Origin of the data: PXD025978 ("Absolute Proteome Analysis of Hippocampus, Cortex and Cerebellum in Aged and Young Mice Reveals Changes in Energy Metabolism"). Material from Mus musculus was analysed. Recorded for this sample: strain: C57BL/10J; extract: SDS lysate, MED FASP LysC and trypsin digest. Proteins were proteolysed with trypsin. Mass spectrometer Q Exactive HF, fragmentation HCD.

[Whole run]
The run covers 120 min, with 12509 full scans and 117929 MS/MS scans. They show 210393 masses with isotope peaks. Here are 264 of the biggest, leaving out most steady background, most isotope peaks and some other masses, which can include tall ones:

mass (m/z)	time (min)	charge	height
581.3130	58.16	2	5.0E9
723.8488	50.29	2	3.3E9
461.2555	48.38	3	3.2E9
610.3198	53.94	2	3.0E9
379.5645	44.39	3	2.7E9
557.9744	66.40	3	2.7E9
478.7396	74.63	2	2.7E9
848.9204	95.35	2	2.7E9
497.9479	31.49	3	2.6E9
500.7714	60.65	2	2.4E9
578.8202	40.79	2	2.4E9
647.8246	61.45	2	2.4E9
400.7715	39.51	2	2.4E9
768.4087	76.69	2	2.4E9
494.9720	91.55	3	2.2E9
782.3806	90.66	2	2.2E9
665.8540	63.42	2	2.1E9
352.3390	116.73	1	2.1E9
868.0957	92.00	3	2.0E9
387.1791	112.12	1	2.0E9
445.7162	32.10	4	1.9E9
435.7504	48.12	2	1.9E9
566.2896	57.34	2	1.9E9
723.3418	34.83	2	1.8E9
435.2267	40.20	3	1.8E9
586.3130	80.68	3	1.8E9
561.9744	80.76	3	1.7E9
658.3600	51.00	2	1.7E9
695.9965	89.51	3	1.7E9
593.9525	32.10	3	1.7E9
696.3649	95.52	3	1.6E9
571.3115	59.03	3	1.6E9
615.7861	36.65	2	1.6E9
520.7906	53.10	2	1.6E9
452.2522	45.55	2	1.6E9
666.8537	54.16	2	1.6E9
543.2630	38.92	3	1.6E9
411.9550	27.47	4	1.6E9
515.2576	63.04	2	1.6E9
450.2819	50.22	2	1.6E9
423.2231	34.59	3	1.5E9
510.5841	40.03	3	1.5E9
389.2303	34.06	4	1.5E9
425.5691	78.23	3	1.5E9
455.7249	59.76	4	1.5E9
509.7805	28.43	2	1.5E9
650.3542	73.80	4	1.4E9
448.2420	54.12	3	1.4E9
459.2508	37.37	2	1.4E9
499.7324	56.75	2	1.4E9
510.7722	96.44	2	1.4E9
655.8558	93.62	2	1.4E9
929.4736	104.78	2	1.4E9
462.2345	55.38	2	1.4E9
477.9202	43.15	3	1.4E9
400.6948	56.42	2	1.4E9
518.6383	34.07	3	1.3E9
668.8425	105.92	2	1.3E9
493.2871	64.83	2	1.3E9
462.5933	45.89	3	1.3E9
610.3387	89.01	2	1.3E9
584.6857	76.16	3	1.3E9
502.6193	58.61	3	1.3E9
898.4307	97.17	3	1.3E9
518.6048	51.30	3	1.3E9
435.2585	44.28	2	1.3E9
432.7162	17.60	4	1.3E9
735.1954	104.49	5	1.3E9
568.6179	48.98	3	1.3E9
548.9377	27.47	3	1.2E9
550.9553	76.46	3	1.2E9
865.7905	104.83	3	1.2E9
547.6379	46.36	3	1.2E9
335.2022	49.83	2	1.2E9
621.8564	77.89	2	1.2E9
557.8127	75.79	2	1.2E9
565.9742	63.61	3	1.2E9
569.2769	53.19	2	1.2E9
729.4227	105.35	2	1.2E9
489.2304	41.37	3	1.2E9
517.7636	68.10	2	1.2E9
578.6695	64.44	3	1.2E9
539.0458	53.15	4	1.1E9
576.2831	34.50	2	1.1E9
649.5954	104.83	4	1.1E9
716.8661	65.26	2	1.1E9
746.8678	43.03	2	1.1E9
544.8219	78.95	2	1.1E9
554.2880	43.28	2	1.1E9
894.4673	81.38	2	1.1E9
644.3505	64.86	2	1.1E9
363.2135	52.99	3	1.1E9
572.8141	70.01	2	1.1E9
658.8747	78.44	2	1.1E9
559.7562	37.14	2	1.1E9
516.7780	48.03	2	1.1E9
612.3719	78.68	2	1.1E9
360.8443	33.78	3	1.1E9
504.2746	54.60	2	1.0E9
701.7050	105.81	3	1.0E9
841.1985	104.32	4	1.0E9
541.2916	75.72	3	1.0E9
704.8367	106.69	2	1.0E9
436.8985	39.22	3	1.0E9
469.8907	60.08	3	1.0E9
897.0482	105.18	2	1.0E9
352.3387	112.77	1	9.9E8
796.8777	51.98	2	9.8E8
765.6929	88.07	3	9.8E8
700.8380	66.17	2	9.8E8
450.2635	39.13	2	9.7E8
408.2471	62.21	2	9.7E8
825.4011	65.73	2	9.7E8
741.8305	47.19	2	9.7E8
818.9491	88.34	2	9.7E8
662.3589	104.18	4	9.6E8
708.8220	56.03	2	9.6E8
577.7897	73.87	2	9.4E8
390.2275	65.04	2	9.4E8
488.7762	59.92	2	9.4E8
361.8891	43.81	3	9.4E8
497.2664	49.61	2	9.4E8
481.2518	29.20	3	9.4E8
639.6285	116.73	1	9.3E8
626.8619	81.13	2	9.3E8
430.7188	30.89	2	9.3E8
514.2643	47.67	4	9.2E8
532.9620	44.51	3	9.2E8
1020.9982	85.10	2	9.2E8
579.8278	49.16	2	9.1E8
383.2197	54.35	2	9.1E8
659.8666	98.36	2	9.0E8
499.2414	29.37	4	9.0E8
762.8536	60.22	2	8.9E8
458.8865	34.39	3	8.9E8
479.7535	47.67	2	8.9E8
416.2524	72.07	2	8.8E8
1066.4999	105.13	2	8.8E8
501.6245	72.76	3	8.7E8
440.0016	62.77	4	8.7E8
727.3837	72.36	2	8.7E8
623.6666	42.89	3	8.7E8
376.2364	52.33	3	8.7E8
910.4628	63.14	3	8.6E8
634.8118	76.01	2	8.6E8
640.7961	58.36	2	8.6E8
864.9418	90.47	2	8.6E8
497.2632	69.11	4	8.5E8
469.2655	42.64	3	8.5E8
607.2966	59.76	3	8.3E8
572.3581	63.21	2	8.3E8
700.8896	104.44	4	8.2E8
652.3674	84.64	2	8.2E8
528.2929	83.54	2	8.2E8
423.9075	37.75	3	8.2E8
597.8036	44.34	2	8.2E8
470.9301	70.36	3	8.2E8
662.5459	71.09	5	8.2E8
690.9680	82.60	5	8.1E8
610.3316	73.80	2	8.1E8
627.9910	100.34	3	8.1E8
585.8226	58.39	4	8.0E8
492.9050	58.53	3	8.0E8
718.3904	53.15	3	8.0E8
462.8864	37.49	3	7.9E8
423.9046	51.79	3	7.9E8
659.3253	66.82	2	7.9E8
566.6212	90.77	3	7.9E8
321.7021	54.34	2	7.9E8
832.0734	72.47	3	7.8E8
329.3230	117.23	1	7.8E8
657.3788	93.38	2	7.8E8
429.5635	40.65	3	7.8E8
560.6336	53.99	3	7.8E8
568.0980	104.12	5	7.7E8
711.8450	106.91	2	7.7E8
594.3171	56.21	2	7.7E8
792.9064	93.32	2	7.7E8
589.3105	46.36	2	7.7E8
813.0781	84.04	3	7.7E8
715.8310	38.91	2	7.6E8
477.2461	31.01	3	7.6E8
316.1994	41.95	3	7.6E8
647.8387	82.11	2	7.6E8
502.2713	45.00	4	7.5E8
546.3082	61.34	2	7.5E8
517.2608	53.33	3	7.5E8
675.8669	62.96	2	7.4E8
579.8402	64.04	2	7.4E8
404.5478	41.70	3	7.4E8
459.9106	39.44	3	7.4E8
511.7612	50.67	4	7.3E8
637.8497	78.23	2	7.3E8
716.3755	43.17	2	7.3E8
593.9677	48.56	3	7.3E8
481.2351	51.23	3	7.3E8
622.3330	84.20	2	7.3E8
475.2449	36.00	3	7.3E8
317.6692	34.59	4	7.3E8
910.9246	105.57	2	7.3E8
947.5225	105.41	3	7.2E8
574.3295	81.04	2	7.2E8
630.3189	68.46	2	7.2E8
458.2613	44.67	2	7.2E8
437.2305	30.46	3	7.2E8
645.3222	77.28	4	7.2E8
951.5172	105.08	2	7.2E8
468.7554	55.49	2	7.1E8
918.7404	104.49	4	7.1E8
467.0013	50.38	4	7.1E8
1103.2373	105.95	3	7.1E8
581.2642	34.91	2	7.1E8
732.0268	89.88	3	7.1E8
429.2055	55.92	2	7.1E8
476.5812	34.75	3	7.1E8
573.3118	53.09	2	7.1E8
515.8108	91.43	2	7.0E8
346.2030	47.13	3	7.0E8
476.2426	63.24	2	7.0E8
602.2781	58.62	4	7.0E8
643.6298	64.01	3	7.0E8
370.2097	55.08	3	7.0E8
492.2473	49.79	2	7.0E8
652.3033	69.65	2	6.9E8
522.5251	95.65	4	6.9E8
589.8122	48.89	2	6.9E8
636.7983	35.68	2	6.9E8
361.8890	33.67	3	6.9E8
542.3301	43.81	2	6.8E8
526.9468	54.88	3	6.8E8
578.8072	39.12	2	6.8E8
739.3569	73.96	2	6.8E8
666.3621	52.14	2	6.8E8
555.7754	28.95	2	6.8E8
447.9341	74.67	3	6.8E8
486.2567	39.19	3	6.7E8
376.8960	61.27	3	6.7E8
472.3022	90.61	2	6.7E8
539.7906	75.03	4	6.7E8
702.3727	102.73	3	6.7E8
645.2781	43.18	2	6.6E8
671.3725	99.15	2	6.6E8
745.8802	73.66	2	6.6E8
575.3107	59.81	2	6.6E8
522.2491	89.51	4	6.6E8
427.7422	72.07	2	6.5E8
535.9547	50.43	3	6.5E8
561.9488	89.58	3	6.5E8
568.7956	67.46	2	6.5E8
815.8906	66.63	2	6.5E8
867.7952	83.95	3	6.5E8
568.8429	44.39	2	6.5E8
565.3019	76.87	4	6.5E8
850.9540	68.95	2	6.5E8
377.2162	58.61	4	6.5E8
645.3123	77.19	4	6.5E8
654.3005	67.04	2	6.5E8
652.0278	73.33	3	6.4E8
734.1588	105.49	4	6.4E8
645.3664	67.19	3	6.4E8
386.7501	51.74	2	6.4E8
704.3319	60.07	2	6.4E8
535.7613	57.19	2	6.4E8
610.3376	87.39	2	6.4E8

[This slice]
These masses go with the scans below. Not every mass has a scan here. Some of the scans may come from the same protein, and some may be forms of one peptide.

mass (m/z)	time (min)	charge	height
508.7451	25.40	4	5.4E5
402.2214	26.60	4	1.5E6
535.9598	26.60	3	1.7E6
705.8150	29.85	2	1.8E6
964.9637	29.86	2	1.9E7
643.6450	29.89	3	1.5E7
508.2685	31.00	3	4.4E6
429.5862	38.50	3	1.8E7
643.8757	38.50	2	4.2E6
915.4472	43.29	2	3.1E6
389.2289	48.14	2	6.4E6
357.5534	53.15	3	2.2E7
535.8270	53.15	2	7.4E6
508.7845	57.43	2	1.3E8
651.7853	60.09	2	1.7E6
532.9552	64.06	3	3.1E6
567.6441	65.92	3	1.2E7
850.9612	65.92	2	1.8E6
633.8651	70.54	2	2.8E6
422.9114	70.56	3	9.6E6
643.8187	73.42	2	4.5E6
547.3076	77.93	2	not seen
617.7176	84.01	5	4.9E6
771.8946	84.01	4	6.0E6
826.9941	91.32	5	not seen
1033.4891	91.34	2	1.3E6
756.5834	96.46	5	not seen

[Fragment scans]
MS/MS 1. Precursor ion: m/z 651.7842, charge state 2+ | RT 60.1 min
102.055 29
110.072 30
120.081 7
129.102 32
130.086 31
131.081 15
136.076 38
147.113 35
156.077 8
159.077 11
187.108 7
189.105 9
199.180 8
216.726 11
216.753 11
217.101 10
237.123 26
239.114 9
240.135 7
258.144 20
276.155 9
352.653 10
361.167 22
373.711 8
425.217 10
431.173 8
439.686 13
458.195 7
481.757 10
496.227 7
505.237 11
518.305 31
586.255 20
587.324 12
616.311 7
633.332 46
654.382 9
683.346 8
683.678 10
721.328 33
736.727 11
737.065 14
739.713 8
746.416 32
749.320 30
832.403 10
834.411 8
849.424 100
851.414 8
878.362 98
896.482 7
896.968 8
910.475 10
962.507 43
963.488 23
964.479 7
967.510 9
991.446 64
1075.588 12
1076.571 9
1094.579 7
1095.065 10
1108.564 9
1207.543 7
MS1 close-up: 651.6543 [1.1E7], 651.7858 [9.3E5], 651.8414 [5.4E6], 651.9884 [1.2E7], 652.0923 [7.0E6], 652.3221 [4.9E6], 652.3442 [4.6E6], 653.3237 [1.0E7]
Proposed peptide: unidentified

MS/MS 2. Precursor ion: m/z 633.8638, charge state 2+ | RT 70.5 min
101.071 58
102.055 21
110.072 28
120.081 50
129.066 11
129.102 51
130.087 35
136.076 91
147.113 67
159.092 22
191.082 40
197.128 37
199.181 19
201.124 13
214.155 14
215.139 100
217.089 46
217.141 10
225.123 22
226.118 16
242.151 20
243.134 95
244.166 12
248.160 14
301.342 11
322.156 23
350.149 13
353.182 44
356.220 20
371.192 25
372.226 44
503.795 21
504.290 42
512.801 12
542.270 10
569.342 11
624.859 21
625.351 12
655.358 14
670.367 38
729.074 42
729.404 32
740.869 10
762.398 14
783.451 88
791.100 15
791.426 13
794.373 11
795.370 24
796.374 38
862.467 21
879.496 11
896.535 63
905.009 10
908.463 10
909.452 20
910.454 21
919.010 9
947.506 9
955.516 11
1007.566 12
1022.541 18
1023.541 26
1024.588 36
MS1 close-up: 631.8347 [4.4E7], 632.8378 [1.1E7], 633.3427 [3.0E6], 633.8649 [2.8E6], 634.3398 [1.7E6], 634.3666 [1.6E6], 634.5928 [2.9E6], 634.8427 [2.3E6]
Proposed peptide: ELQILYRGFK [0.99]
From: Kv channel-interacting protein 4 (Kcnip4, Q6PHZ8)
Interpreted peaks: imm Q = 101.071 | a1 = 102.055 | imm F = 120.081 | y1-H2O = 129.102 | y1-NH3 = 130.087 | imm Y = 136.076 | y1 = 147.113 | internal LQ-CO = 214.155 | a2 = 215.139 | b2-H2O = 225.123 | internal LQ = 242.151 | b2 = 243.134 | b3-H2O = 353.182 | b3 = 371.192 | y8-NH3++ = 504.290 | y8++ = 512.801 | y9++ = 569.342 | parent-H2O++ = 624.859 | parent-NH3++ = 625.351 | y5 = 670.367 | y6 = 783.451 | y7 = 896.535 | y8-NH3 = 1007.566 | y8 = 1024.588

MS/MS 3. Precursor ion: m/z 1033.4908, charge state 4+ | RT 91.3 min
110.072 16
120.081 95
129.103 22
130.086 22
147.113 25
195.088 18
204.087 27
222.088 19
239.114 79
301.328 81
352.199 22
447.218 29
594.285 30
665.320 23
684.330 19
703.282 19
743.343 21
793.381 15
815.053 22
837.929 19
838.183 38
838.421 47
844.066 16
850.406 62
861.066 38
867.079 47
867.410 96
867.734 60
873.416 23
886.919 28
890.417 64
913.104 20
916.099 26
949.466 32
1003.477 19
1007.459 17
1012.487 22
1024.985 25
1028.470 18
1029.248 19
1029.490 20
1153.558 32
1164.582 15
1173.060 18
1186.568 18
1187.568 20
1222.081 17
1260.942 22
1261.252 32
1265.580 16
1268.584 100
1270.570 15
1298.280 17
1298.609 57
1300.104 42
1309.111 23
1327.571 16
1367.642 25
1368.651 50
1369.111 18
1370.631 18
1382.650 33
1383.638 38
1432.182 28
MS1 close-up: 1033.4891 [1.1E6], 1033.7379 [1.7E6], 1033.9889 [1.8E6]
Proposed peptide: THLENNRFGGSGSQVDSARMNLASSFVN(deam)GFVNAAFGQDK [0.90]
From: 26S proteasome non-ATPase regulatory subunit 2 (Psmd2, Q8VDM4)
Interpreted peaks: imm H = 110.072 | imm F = 120.081 | y1-H2O = 129.103 | y1-NH3 = 130.086 | y1 = 147.113 | b2 = 239.114 | b3 = 352.199 | y4 = 447.218 | y5 = 594.285 | y6 = 665.320 | y13++ = 684.330 | b14++ = 743.343 | b23+++ = 815.053 | b24+++ = 844.066 | y8 = 850.406 | y9 = 949.466 | b19++ = 1007.459 | b8 = 1012.487 | parent-NH3++++ = 1029.248 | y11 = 1153.558 | y22++ = 1173.060 | b22++ = 1186.568 | b23++ = 1222.081 | b24++ = 1265.580 | y12 = 1268.584 | b12 = 1270.570 | y37+++ = 1298.280 | y37+++ isotope = 1298.609 | b25-H2O++ = 1300.104 | b25++ = 1309.111 | y13 = 1367.642 | b26++ = 1382.650 | b27++ = 1432.182

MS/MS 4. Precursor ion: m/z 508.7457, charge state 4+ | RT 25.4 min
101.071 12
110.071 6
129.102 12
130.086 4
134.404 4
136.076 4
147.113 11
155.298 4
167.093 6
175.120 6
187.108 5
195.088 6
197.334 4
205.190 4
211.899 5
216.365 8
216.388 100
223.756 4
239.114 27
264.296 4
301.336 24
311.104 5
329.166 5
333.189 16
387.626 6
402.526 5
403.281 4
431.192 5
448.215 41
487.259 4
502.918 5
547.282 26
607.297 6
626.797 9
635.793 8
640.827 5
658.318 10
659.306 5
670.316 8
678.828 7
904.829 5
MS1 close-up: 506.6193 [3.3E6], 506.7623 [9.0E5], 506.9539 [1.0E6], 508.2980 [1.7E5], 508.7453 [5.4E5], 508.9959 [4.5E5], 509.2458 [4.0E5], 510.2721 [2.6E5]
Proposed peptide: THLENNRFGGSGSQVDSAR [0.90]
From: 26S proteasome non-ATPase regulatory subunit 2 (Psmd2, Q8VDM4)
Interpreted peaks: imm Q = 101.071 | imm H = 110.071 | y1 = 175.120 | b2 = 239.114 | y6-H2O++ = 329.166 | y3 = 333.189 | y4-NH3 = 431.192 | y4 = 448.215 | y5 = 547.282 | b11++ = 607.297 | b12-H2O++ = 626.797 | b12++ = 635.793 | y6-NH3 = 658.318 | b13-H2O++ = 670.316

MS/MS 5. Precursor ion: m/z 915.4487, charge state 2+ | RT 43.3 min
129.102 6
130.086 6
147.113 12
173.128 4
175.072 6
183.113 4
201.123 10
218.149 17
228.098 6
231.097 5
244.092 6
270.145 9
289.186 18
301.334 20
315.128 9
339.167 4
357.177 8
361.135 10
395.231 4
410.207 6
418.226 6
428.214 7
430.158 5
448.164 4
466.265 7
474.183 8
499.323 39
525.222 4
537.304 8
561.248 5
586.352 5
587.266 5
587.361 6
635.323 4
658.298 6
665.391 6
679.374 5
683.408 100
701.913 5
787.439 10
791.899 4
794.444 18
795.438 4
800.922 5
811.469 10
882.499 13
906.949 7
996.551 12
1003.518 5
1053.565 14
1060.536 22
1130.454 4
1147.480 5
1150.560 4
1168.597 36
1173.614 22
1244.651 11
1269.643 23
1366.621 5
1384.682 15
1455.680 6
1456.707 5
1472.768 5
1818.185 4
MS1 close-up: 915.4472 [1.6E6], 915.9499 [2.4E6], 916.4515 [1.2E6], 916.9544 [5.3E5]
Proposed peptide: unidentified

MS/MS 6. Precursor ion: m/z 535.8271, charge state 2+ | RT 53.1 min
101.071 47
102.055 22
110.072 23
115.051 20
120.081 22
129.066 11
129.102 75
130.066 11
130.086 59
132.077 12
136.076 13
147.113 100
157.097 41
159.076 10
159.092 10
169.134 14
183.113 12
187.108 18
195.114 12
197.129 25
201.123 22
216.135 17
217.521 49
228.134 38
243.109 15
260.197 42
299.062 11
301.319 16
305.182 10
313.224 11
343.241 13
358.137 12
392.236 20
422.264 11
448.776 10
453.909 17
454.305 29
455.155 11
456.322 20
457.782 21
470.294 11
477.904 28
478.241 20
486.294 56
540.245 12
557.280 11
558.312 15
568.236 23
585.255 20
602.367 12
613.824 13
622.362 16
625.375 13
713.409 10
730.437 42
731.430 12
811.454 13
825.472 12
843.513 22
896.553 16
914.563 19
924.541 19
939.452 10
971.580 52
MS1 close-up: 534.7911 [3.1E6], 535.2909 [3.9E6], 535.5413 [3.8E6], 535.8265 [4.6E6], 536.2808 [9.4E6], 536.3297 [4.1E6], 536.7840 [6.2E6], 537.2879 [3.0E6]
Proposed peptide: VGAIQRWLK [0.99]
From: Endoplasmic reticulum resident protein 29 (Erp29, P57759)
Interpreted peaks: imm Q = 101.071 | internal GA = 129.066 | a2 = 129.102 | y1-NH3 = 130.086 | y1 = 147.113 | b2 = 157.097 | imm W = 159.092 | b3 = 228.134 | y2 = 260.197 | y6++ = 422.264 | y7++ = 457.782 | y8++ = 486.294 | b6 = 625.375 | y5-NH3 = 713.409 | y5 = 730.437 | b7 = 811.454 | y6 = 843.513 | a8 = 896.553 | y7 = 914.563 | b8 = 924.541 | y8 = 971.580

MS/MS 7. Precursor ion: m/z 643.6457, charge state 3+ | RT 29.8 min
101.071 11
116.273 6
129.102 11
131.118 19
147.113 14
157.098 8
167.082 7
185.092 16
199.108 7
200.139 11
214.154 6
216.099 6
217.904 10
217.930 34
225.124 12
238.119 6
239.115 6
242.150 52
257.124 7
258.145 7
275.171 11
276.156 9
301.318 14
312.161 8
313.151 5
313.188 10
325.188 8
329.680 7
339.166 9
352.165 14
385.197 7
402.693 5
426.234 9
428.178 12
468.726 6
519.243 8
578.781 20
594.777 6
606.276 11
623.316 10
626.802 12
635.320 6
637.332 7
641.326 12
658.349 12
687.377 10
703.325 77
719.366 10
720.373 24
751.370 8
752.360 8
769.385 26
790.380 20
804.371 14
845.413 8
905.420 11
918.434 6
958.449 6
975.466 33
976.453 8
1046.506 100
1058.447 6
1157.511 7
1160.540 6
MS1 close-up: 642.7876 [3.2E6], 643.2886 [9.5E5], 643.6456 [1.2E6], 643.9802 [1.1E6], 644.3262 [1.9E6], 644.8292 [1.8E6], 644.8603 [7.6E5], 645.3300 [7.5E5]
Proposed peptide: TPVQSQQPSATTPSGADEK [0.99]
From: 26S proteasome non-ATPase regulatory subunit 2 (Psmd2, Q8VDM4)
Interpreted peaks: imm Q = 101.071 | y1-H2O = 129.102 | y1 = 147.113 | b2 = 199.108 | internal SGA = 216.099 | y2-H2O = 258.145 | y2 = 276.156 | internal QPS = 313.151 | internal PVQ = 325.188 | y7++ = 352.165 | y8++ = 402.693 | b4 = 426.234 | internal PSGAD = 428.178 | y5 = 519.243 | y6 = 606.276 | b6-H2O = 623.316 | b6 = 641.326 | y7 = 703.325 | b7-H2O = 751.370 | y15++ = 752.360 | b7 = 769.385 | y8 = 804.371 | y9 = 905.420 | y10-H2O = 958.449 | y10 = 976.453 | y12 = 1160.540

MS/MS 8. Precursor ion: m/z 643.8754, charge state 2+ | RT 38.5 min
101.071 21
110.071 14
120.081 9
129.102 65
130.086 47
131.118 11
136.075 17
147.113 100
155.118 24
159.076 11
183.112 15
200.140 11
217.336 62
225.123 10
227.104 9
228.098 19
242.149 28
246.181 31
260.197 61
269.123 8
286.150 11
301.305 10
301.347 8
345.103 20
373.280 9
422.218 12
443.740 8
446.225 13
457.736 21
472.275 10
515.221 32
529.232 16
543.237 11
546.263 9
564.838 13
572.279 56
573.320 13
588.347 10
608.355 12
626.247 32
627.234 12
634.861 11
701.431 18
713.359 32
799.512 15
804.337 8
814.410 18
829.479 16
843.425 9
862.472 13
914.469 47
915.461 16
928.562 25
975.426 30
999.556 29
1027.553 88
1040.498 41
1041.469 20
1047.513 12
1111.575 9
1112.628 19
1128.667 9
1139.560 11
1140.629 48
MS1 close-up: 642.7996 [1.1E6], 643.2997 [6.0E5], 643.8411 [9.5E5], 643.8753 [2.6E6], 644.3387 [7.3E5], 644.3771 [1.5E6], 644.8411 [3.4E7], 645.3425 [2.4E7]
Proposed peptide: ASSIEARQAILK [0.99]
From: Endoplasmic reticulum resident protein 29 (Erp29, P57759)
Interpreted peaks: imm Q = 101.071 | y1-H2O = 129.102 | y1-NH3 = 130.086 | y1 = 147.113 | b2 = 159.076 | b3-H2O = 228.098 | y2 = 260.197 | y3 = 373.280 | b8++ = 422.218 | b9++ = 457.736 | y10++ = 564.838 | y11++ = 608.355 | parent-H2O++ = 634.861 | y7 = 799.512 | b8 = 843.425 | b9 = 914.469 | y8 = 928.562 | a10 = 999.556 | b10 = 1027.553 | y10 = 1128.667 | b11 = 1140.629

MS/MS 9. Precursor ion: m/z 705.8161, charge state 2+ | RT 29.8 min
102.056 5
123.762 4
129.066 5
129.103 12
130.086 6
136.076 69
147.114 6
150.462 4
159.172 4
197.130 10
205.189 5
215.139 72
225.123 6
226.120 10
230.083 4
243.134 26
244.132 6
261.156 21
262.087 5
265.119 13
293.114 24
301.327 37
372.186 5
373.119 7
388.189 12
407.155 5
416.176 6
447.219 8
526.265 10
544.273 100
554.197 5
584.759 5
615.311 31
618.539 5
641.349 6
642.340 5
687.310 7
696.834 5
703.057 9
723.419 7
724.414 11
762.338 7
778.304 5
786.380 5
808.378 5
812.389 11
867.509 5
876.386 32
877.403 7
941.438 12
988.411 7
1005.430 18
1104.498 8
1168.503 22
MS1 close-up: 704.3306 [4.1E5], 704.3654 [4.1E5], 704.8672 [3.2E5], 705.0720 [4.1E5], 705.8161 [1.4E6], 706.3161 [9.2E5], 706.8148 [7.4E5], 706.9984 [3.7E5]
Proposed peptide: EIYENM(ox)APGENK [0.90]; alternatively EIYENMSPGENK [0.05]
Different peptides fit this precursor.
From: 26S proteasome non-ATPase regulatory subunit 2 (Psmd2, Q8VDM4)
Interpreted peaks (first sequence): a1 = 102.056 | y1-H2O = 129.103 | y1-NH3 = 130.086 | imm Y = 136.076 | y1 = 147.114 | a2 = 215.139 | b2-H2O = 225.123 | internal APG = 226.120 | b2 = 243.134 | y2-NH3 = 244.132 | y2 = 261.156 | internal NM(ox) = 262.087 | internal YE-CO = 265.119 | internal YE = 293.114 | y3-H2O = 372.186 | b3-H2O = 388.189 | internal YEN = 407.155 | y4 = 447.219 | y5-H2O = 526.265 | y5 = 544.273 | y6 = 615.311 | y7 = 762.338 | b6-H2O = 778.304 | y8-CH4SO = 812.389 | y8 = 876.386 | y9-CH4SO = 941.438 | y9-NH3 = 988.411 | y9 = 1005.430 | y10-CH4SO = 1104.498 | y10 = 1168.503

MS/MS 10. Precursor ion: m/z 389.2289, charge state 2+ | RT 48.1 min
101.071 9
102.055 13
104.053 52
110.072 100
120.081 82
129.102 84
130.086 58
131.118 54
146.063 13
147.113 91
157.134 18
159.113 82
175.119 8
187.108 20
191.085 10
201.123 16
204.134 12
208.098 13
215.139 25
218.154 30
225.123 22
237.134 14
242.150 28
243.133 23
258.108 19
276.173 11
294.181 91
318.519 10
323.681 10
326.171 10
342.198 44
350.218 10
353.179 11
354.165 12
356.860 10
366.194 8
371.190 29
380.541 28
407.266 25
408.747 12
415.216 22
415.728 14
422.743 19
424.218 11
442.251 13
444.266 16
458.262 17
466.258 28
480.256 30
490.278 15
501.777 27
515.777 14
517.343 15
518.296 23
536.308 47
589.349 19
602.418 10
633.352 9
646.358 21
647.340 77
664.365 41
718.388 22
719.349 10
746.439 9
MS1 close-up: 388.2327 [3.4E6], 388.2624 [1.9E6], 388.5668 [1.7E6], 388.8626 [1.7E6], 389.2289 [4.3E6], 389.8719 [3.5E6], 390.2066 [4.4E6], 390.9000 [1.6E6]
Proposed peptide: LAGEFIK [0.75]; alternatively LAGEIFK [0.05]
The order of two neighbouring residues is in doubt.
From: Endoplasmic reticulum resident protein 29 (Erp29, P57759), if the peptide is right
Interpreted peaks (first sequence): imm E = 102.055 | imm F = 120.081 | y1-H2O = 129.102 | y1-NH3 = 130.086 | y1 = 147.113 | a2 = 157.134 | b3 = 242.150 | internal AGE = 258.108 | y6-H2O++ = 323.681 | b4-H2O = 353.179 | b4 = 371.190 | y3 = 407.266 | y4-H2O = 518.296 | y4 = 536.308 | y6-H2O = 646.358 | y6-NH3 = 647.340 | y6 = 664.365

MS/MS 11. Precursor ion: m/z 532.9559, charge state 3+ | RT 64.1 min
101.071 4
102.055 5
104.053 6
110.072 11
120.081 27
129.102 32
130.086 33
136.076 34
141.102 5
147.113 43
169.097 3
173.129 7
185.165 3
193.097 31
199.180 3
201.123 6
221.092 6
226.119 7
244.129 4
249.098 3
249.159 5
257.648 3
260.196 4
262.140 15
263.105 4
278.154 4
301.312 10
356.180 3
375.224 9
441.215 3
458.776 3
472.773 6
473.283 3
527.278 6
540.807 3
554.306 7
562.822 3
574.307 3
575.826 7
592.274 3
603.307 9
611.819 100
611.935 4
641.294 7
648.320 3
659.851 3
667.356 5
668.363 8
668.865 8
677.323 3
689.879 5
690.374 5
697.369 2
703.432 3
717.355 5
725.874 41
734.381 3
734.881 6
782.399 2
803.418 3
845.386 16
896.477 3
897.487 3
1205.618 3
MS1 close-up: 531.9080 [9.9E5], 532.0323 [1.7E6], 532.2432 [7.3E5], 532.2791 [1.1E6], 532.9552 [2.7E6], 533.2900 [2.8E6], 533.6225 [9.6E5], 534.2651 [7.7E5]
Proposed peptide: RNSRLGFLYDLDK [0.99]
From: Rho family-interacting cell polarization regulator 1 (Ripor1, Q68FE6)
Interpreted peaks: imm F = 120.081 | y1-H2O = 129.102 | y1-NH3 = 130.086 | imm Y = 136.076 | y1 = 147.113 | y2-H2O = 244.129 | b4++ = 257.648 | y2 = 262.140 | y3 = 375.224 | b8++ = 472.773 | parent-NH3+++ = 527.278 | b9++ = 554.306 | b10-NH3++ = 603.307 | b10++ = 611.819 | b11-NH3++ = 659.851 | b11++ = 668.363 | b11++ isotope = 668.865 | b12-NH3++ = 717.355 | b12++ = 725.874

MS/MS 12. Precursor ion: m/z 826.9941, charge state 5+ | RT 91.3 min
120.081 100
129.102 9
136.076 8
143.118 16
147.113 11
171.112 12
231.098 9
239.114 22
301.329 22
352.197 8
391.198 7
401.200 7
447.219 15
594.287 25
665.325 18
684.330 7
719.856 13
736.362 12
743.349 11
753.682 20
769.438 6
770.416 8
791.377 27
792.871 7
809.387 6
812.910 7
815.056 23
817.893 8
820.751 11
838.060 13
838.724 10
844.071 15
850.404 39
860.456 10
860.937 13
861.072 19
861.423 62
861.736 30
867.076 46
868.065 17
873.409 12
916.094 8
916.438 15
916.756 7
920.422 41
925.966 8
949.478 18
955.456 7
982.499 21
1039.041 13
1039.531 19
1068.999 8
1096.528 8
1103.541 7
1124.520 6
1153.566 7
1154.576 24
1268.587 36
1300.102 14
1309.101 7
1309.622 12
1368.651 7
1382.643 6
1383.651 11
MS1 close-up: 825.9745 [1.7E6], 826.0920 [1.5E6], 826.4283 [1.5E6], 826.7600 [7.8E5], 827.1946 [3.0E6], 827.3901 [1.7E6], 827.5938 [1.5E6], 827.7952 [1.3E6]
Proposed peptide: THLENNRFGGSGSQVDSARMNLASSFVN(deam)GFVNAAFGQDK [0.40]
From: 26S proteasome non-ATPase regulatory subunit 2 (Psmd2, Q8VDM4), if the peptide is right
Interpreted peaks: imm F = 120.081 | y1-H2O = 129.102 | y1 = 147.113 | b2 = 239.114 | b3 = 352.197 | y4 = 447.219 | y5 = 594.287 | y6 = 665.325 | y13++ = 684.330 | y7 = 736.362 | b14++ = 743.349 | b21+++ = 753.682 | b22+++ = 791.377 | b15++ = 792.871 | b23+++ = 815.056 | b24+++ = 844.071 | y8 = 850.404 | b18-H2O++ = 920.422 | y9 = 949.478 | y11 = 1153.566 | y12 = 1268.587 | b25-H2O++ = 1300.102 | b25++ = 1309.101 | b26++ = 1382.643

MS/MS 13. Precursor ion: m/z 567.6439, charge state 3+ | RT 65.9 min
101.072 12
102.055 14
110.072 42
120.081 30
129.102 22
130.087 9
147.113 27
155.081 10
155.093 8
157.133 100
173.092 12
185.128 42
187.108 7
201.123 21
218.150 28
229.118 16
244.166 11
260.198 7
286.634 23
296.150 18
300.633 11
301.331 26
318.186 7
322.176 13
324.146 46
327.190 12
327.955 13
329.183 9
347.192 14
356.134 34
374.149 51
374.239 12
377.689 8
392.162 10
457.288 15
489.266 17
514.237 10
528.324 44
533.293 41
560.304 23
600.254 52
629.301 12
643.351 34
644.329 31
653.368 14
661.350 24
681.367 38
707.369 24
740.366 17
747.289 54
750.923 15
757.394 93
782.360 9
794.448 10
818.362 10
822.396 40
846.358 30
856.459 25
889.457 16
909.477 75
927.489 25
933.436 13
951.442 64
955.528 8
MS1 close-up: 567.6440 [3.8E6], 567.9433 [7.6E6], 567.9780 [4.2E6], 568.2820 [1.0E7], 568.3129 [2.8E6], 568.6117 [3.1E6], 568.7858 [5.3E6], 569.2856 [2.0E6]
Proposed peptide: EAATRGILDIQSVEAK [0.99]
From: Small VCP/p97-interacting protein (Svip, Q3UZP4)
Interpreted peaks: imm Q = 101.072 | a1 = 102.055 | y1-H2O = 129.102 | y1-NH3 = 130.087 | y1 = 147.113 | a2 = 173.092 | y2-NH3 = 201.123 | y2 = 218.150 | y6-H2O++ = 322.176 | y3-H2O = 329.183 | y3 = 347.192 | y5 = 533.293 | y6-NH3 = 644.329 | y6 = 661.350 | b7-H2O = 681.367 | y14++ = 750.923 | b8-H2O = 794.448 | y8 = 889.457 | b9-H2O = 909.477 | b9 = 927.489

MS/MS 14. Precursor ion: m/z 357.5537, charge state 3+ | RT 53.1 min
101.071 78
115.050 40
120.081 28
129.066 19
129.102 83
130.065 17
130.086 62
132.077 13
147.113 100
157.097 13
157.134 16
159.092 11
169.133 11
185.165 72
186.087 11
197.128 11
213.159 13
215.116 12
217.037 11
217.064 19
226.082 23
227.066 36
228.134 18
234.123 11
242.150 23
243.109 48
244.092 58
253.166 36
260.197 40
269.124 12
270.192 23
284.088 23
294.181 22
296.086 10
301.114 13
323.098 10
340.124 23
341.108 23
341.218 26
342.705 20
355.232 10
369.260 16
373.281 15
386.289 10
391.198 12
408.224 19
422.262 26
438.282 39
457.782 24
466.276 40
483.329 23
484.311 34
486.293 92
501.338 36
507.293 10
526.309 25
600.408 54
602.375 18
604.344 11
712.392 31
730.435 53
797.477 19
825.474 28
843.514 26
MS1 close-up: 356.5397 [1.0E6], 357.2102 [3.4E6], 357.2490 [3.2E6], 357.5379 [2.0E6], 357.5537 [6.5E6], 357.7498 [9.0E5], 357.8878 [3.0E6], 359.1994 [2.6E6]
The same neutral mass as scan 6, at another charge and at about the same time. The peaks in common include that scan's b3, y1, y2, y5, y6, y6++, y7++ and y8++.
Proposed peptide: VGAIQRWLK [0.99]
From: Endoplasmic reticulum resident protein 29 (Erp29, P57759)
Interpreted peaks: imm Q = 101.071 | a2 = 129.102 | y1-NH3 = 130.086 | y1 = 147.113 | b2 = 157.097 | imm W = 159.092 | b3 = 228.134 | internal GAI = 242.150 | y2 = 260.197 | b4 = 341.218 | y6++ = 422.262 | y7++ = 457.782 | y8++ = 486.293 | y4 = 602.375 | y5 = 730.435 | y6 = 843.514

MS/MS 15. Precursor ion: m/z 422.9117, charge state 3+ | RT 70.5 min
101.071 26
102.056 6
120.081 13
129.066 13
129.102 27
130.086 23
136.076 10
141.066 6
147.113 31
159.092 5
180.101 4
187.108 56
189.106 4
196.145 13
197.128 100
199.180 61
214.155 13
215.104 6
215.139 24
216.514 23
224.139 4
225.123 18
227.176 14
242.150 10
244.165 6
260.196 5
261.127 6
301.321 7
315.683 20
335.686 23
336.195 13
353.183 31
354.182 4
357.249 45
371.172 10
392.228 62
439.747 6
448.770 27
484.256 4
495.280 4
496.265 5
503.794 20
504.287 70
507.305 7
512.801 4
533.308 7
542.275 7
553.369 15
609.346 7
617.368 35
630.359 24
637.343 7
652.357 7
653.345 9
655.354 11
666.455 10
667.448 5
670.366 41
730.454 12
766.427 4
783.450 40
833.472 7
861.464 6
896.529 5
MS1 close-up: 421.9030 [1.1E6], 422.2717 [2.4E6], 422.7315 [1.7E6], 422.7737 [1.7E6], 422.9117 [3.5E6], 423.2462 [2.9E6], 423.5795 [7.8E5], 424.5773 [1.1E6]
Same neutral mass as scan 2, at another charge and at about the same time. The peaks in common include scan 2's y1, y5, y6, y7 and y8++.
Proposed peptide: ELQILYRGFK [0.99]
From: Kv channel-interacting protein 4 (Kcnip4, Q6PHZ8)
Interpreted peaks: imm Q = 101.071 | a1 = 102.056 | imm F = 120.081 | y1-H2O = 129.102 | y1-NH3 = 130.086 | imm Y = 136.076 | y1 = 147.113 | a2 = 215.139 | b2-H2O = 225.123 | y5++ = 335.686 | b3-H2O = 353.183 | y6++ = 392.228 | y7++ = 448.770 | y8-NH3++ = 504.287 | y4 = 507.305 | y8++ = 512.801 | y5-NH3 = 653.345 | y5 = 670.366 | y6-NH3 = 766.427 | y6 = 783.450 | y7 = 896.529

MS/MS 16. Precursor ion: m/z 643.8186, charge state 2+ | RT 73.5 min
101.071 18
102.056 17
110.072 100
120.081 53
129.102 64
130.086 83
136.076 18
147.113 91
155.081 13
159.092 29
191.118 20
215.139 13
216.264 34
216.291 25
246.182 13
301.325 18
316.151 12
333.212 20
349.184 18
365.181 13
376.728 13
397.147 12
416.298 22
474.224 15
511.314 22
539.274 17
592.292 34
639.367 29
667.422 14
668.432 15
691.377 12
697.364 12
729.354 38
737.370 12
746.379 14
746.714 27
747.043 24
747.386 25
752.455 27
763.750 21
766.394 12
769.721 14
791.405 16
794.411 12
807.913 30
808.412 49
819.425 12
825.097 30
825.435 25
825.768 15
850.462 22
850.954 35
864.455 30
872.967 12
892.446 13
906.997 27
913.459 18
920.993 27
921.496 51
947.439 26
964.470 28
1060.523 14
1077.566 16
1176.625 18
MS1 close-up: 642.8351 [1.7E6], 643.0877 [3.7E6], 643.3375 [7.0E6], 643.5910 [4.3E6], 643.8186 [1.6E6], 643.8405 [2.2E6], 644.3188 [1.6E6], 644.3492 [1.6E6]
Proposed peptide: unknown

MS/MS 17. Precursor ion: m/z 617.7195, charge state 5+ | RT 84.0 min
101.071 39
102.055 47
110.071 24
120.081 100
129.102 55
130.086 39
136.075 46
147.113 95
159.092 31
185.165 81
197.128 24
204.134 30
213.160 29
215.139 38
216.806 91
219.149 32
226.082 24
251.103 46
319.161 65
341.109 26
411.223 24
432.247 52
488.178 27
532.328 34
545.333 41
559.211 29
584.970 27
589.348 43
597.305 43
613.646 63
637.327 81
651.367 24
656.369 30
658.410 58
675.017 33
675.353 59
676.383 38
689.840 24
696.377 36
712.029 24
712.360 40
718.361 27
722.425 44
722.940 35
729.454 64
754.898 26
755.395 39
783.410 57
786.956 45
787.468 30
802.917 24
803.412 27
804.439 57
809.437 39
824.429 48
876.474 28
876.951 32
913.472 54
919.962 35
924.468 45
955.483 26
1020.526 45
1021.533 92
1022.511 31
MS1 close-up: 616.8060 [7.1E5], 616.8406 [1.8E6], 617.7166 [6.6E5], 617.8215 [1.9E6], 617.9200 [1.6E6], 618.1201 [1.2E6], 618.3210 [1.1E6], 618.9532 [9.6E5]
Proposed peptide: YRLVGSQEELASWGHEYVRHLAGEVAK [0.90]
From: 26S proteasome non-ATPase regulatory subunit 2 (Psmd2, Q8VDM4)
Interpreted peaks: imm Q = 101.071 | imm E = 102.055 | imm H = 110.071 | y1-H2O = 129.102 | y1-NH3 = 130.086 | imm Y = 136.075 | y1 = 147.113 | imm W = 159.092 | b4 = 532.328 | b5 = 589.348 | y16+++ = 613.646 | y17+++ = 637.327 | y18+++ = 675.017 | y18+++ isotope = 675.353 | b6 = 676.383 | y13++ = 754.898 | y13++ isotope = 755.395 | y14++ = 783.410 | b7 = 804.439 | y16++ = 919.962 | y17++ = 955.483
Another precursor seems to contribute: ENDFALIIDGK (2+, m/z 617.82): y2 = 204.134 | y3 = 319.161 | y4 = 432.247 | y6 = 658.410 | y7 = 729.454

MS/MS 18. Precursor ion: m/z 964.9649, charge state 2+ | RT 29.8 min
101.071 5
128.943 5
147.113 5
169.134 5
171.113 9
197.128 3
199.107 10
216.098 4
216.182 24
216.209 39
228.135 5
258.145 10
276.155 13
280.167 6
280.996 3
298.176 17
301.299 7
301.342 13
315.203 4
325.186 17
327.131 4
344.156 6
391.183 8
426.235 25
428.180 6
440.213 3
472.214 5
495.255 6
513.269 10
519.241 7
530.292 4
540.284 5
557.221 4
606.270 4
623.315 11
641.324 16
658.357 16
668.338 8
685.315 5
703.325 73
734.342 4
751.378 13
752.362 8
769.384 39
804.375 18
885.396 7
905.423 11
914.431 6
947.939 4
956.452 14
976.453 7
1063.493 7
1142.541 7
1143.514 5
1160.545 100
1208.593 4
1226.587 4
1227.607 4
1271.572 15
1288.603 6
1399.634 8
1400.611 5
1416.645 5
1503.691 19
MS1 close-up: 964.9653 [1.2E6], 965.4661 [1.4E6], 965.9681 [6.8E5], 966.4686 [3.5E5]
Same neutral mass as scan 7, in a different charge state and at about the same time. Recurring here: scan 7's y2, y5, y6, y7, y8, y9, y10 and y12.
Proposed peptide: TPVQSQQPSATTPSGADEK [0.99]
From: 26S proteasome non-ATPase regulatory subunit 2 (Psmd2, Q8VDM4)
Interpreted peaks: imm Q = 101.071 | y1 = 147.113 | internal PV-CO = 169.134 | a2 = 171.113 | internal PV = 197.128 | b2 = 199.107 | internal QS = 216.098 | internal VQ = 228.135 | y2-H2O = 258.145 | y2 = 276.155 | b3-H2O = 280.167 | b3 = 298.176 | internal PVQ = 325.186 | internal QSQ = 344.156 | y3 = 391.183 | b4 = 426.235 | internal PSGAD = 428.180 | internal QSQQ = 472.214 | b5-H2O = 495.255 | b5 = 513.269 | y5 = 519.241 | internal PSGADE = 557.221 | y6 = 606.270 | b6-H2O = 623.315 | b6 = 641.324 | internal PVQSQQ = 668.338 | y7-H2O = 685.315 | y7 = 703.325 | b7-H2O = 751.378 | b7 = 769.384 | y8 = 804.375 | y9 = 905.423 | y18++ = 914.431 | parent-NH3++ = 956.452 | y10 = 976.453 | y11 = 1063.493 | y12-H2O = 1142.541 | y12-NH3 = 1143.514 | y12 = 1160.545 | b12-H2O = 1208.593 | b12 = 1226.587 | y13-NH3 = 1271.572 | y13 = 1288.603 | y14-NH3 = 1399.634 | y14 = 1416.645 | y15 = 1503.691

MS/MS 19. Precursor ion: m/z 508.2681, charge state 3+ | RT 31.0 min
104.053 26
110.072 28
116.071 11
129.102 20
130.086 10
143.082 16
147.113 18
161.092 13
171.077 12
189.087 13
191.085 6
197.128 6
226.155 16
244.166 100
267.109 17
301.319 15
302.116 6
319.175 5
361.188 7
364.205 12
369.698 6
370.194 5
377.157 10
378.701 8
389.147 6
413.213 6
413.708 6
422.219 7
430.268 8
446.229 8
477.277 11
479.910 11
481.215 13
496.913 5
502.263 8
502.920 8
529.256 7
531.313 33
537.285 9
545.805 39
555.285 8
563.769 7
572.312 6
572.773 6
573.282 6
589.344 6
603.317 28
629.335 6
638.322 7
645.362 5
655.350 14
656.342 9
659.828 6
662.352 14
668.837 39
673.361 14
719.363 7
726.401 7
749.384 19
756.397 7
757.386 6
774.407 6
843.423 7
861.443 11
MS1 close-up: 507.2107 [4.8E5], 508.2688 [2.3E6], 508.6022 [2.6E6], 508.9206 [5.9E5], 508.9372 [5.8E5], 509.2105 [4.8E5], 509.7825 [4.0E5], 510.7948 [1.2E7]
Proposed peptide: QIRSSTTSMTSVPK [0.99]
From: 26S proteasome non-ATPase regulatory subunit 2 (Psmd2, Q8VDM4)
Interpreted peaks: imm M = 104.053 | y1-H2O = 129.102 | y1-NH3 = 130.086 | y1 = 147.113 | internal ST-CO = 161.092 | internal ST-H2O = 171.077 | internal ST = 189.087 | internal VP = 197.128 | y2-H2O = 226.155 | y2 = 244.166 | b7-H2O++ = 378.701 | b8-H2O++ = 422.219 | y4 = 430.268 | parent-H2O+++ = 502.263 | y5 = 531.313 | b5-NH3 = 555.285 | b5 = 572.312 | b6-H2O = 655.350 | b6-NH3 = 656.342 | y6 = 662.352 | b6 = 673.361 | y7 = 749.384 | b7-H2O = 756.397 | b7-NH3 = 757.386 | b7 = 774.407 | b8-H2O = 843.423 | b8 = 861.443

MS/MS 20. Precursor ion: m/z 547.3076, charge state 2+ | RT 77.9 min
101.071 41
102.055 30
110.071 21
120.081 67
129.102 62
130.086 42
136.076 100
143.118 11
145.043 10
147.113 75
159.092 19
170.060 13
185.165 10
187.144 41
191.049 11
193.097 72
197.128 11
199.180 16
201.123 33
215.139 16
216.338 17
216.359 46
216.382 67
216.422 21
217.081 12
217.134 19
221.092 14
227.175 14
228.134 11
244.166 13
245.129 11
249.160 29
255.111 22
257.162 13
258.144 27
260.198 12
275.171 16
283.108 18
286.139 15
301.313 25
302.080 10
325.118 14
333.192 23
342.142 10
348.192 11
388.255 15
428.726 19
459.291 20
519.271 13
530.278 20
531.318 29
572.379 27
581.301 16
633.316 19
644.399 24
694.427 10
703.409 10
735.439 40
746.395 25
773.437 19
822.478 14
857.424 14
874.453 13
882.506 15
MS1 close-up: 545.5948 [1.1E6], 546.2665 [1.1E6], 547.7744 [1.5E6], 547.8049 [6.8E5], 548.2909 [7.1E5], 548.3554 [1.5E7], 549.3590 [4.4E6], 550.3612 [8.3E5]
Proposed peptide: NPFYLALQK [0.99]
From: Ankyrin repeat domain-containing protein 27 (Ankrd27, Q3UMR0)
Interpreted peaks: imm Q = 101.071 | imm F = 120.081 | y1-H2O = 129.102 | y1-NH3 = 130.086 | imm Y = 136.076 | y1 = 147.113 | y2-H2O = 257.162 | y2-NH3 = 258.144 | y2 = 275.171 | b3-NH3 = 342.142 | internal YLA = 348.192 | y3 = 388.255 | y4 = 459.291 | y5 = 572.379 | y6 = 735.439 | y7 = 882.506

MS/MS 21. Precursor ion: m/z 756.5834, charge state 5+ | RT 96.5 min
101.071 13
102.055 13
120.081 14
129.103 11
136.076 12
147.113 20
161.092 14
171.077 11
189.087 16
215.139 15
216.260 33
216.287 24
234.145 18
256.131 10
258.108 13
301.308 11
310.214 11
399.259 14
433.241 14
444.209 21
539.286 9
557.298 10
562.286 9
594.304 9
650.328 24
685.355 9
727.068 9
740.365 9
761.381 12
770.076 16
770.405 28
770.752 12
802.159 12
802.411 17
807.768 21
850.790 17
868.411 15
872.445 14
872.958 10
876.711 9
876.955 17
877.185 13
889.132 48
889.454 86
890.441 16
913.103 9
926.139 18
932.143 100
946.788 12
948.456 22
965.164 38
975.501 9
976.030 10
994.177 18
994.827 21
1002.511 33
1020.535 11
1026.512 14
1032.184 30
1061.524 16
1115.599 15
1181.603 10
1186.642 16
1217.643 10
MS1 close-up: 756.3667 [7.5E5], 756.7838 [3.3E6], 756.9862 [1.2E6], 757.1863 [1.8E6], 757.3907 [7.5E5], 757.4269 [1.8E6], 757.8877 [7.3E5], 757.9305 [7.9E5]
Proposed peptide: TSSPAIQNSVEDELEMATVRHRPEALELLEAQSK [0.90]
From: Kv channel-interacting protein 4 (Kcnip4, Q6PHZ8)
Interpreted peaks: imm Q = 101.071 | imm E = 102.055 | y1-H2O = 129.103 | y1 = 147.113 | a2 = 161.092 | b2-H2O = 171.077 | b2 = 189.087 | y2 = 234.145 | internal SPA = 256.131 | b3-H2O = 258.108 | y4 = 433.241 | b5 = 444.209 | b6-H2O = 539.286 | b6 = 557.298 | y5 = 562.286 | b7 = 685.355 | y19+++ = 727.068 | y20+++ = 770.076 | y20+++ isotope = 770.405 | y21+++ = 807.768 | y22+++ = 850.790 | b9-H2O = 868.411 | y23+++ = 889.132 | y24+++ = 932.143 | y25+++ = 965.164 | y26+++ = 994.177 | y27+++ = 1032.184

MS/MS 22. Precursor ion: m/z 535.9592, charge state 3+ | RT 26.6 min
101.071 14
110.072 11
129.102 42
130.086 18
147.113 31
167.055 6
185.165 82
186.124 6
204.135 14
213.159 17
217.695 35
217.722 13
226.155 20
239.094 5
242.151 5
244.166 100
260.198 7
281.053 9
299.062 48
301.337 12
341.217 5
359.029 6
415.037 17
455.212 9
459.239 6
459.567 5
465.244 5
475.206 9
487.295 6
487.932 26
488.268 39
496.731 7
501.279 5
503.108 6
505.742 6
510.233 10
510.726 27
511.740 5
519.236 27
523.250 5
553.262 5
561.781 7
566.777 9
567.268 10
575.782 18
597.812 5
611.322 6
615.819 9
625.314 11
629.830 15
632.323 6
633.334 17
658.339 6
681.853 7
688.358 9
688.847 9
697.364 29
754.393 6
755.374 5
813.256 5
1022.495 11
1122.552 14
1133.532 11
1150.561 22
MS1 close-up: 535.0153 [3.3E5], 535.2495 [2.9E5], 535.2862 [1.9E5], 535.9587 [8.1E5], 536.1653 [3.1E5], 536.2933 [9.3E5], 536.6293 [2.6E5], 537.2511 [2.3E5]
Proposed peptide: VIQAMNHRNNAIPK [0.90]
From: DnaJ heat shock protein family (Hsp40) member C13 (Dnajc13, D4AFX7)
Interpreted peaks: imm Q = 101.071 | imm H = 110.072 | y1-H2O = 129.102 | y1-NH3 = 130.086 | y1 = 147.113 | a2 = 185.165 | b2 = 213.159 | y2-H2O = 226.155 | y2 = 244.166 | b3 = 341.217 | y12+++ = 465.244 | y10++ = 597.812 | b11++ = 625.314 | y11++ = 633.334 | b12++ = 681.853 | y12-NH3++ = 688.847 | y12++ = 697.364

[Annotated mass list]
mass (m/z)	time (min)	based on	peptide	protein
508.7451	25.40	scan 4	THLENNRFGGSGSQVDSAR	Psmd2
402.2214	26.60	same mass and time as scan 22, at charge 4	VIQAMNHRNNAIPK	Dnajc13
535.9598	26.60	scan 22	VIQAMNHRNNAIPK	Dnajc13
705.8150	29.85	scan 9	EIYENM(ox)APGENK	Psmd2
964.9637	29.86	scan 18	TPVQSQQPSATTPSGADEK	Psmd2
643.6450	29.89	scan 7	TPVQSQQPSATTPSGADEK	Psmd2
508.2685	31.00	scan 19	QIRSSTTSMTSVPK	Psmd2
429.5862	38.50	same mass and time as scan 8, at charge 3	ASSIEARQAILK	Erp29
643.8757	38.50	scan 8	ASSIEARQAILK	Erp29
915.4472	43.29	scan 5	unknown	-
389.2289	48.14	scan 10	LAGEFIK (uncertain)	Erp29, if the peptide is right
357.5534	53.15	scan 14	VGAIQRWLK	Erp29
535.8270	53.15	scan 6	VGAIQRWLK	Erp29
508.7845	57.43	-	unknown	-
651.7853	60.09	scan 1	unknown	-
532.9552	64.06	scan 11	RNSRLGFLYDLDK	Ripor1
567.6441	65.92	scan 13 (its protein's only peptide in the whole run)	EAATRGILDIQSVEAK	Svip (rests on one peptide)
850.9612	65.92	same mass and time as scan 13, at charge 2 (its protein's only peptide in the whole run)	EAATRGILDIQSVEAK	Svip (rests on one peptide)
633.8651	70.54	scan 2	ELQILYRGFK	Kcnip4
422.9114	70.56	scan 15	ELQILYRGFK	Kcnip4
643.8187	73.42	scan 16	unknown	-
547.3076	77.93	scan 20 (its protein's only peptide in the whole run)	NPFYLALQK	Ankrd27 (rests on one peptide)
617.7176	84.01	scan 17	YRLVGSQEELASWGHEYVRHLAGEVAK	Psmd2
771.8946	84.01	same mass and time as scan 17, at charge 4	YRLVGSQEELASWGHEYVRHLAGEVAK	Psmd2
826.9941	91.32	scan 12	THLENNRFGGSGSQVDSARMNLASSFVN(deam)GFVNAAFGQDK (only a guess)	Psmd2, if the peptide is right
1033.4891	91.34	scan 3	THLENNRFGGSGSQVDSARMNLASSFVN(deam)GFVNAAFGQDK	Psmd2
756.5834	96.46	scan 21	TSSPAIQNSVEDELEMATVRHRPEALELLEAQSK	Kcnip4

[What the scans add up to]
- Scans 2, 15 and 21: 2 peptides of Kv channel-interacting protein 4 (Kcnip4, Q6PHZ8). These scans cover residues 48-81 and 86-95 of its 250 residues.
- Scans 3, 4, 7, 9, 17, 18 and 19: 6 peptides of 26S proteasome non-ATPase regulatory subunit 2 (Psmd2, Q8VDM4). These scans cover residues 9-27, 81-94, 108-119, 142-168 and 351-389 of its 908 residues. Scan 12 may belong here too.
- Scans 6, 8 and 14: 2 peptides of Endoplasmic reticulum resident protein 29 (Erp29, P57759). These scans cover residues 140-148 and 173-184 of its 262 residues. Scan 10 may belong here too.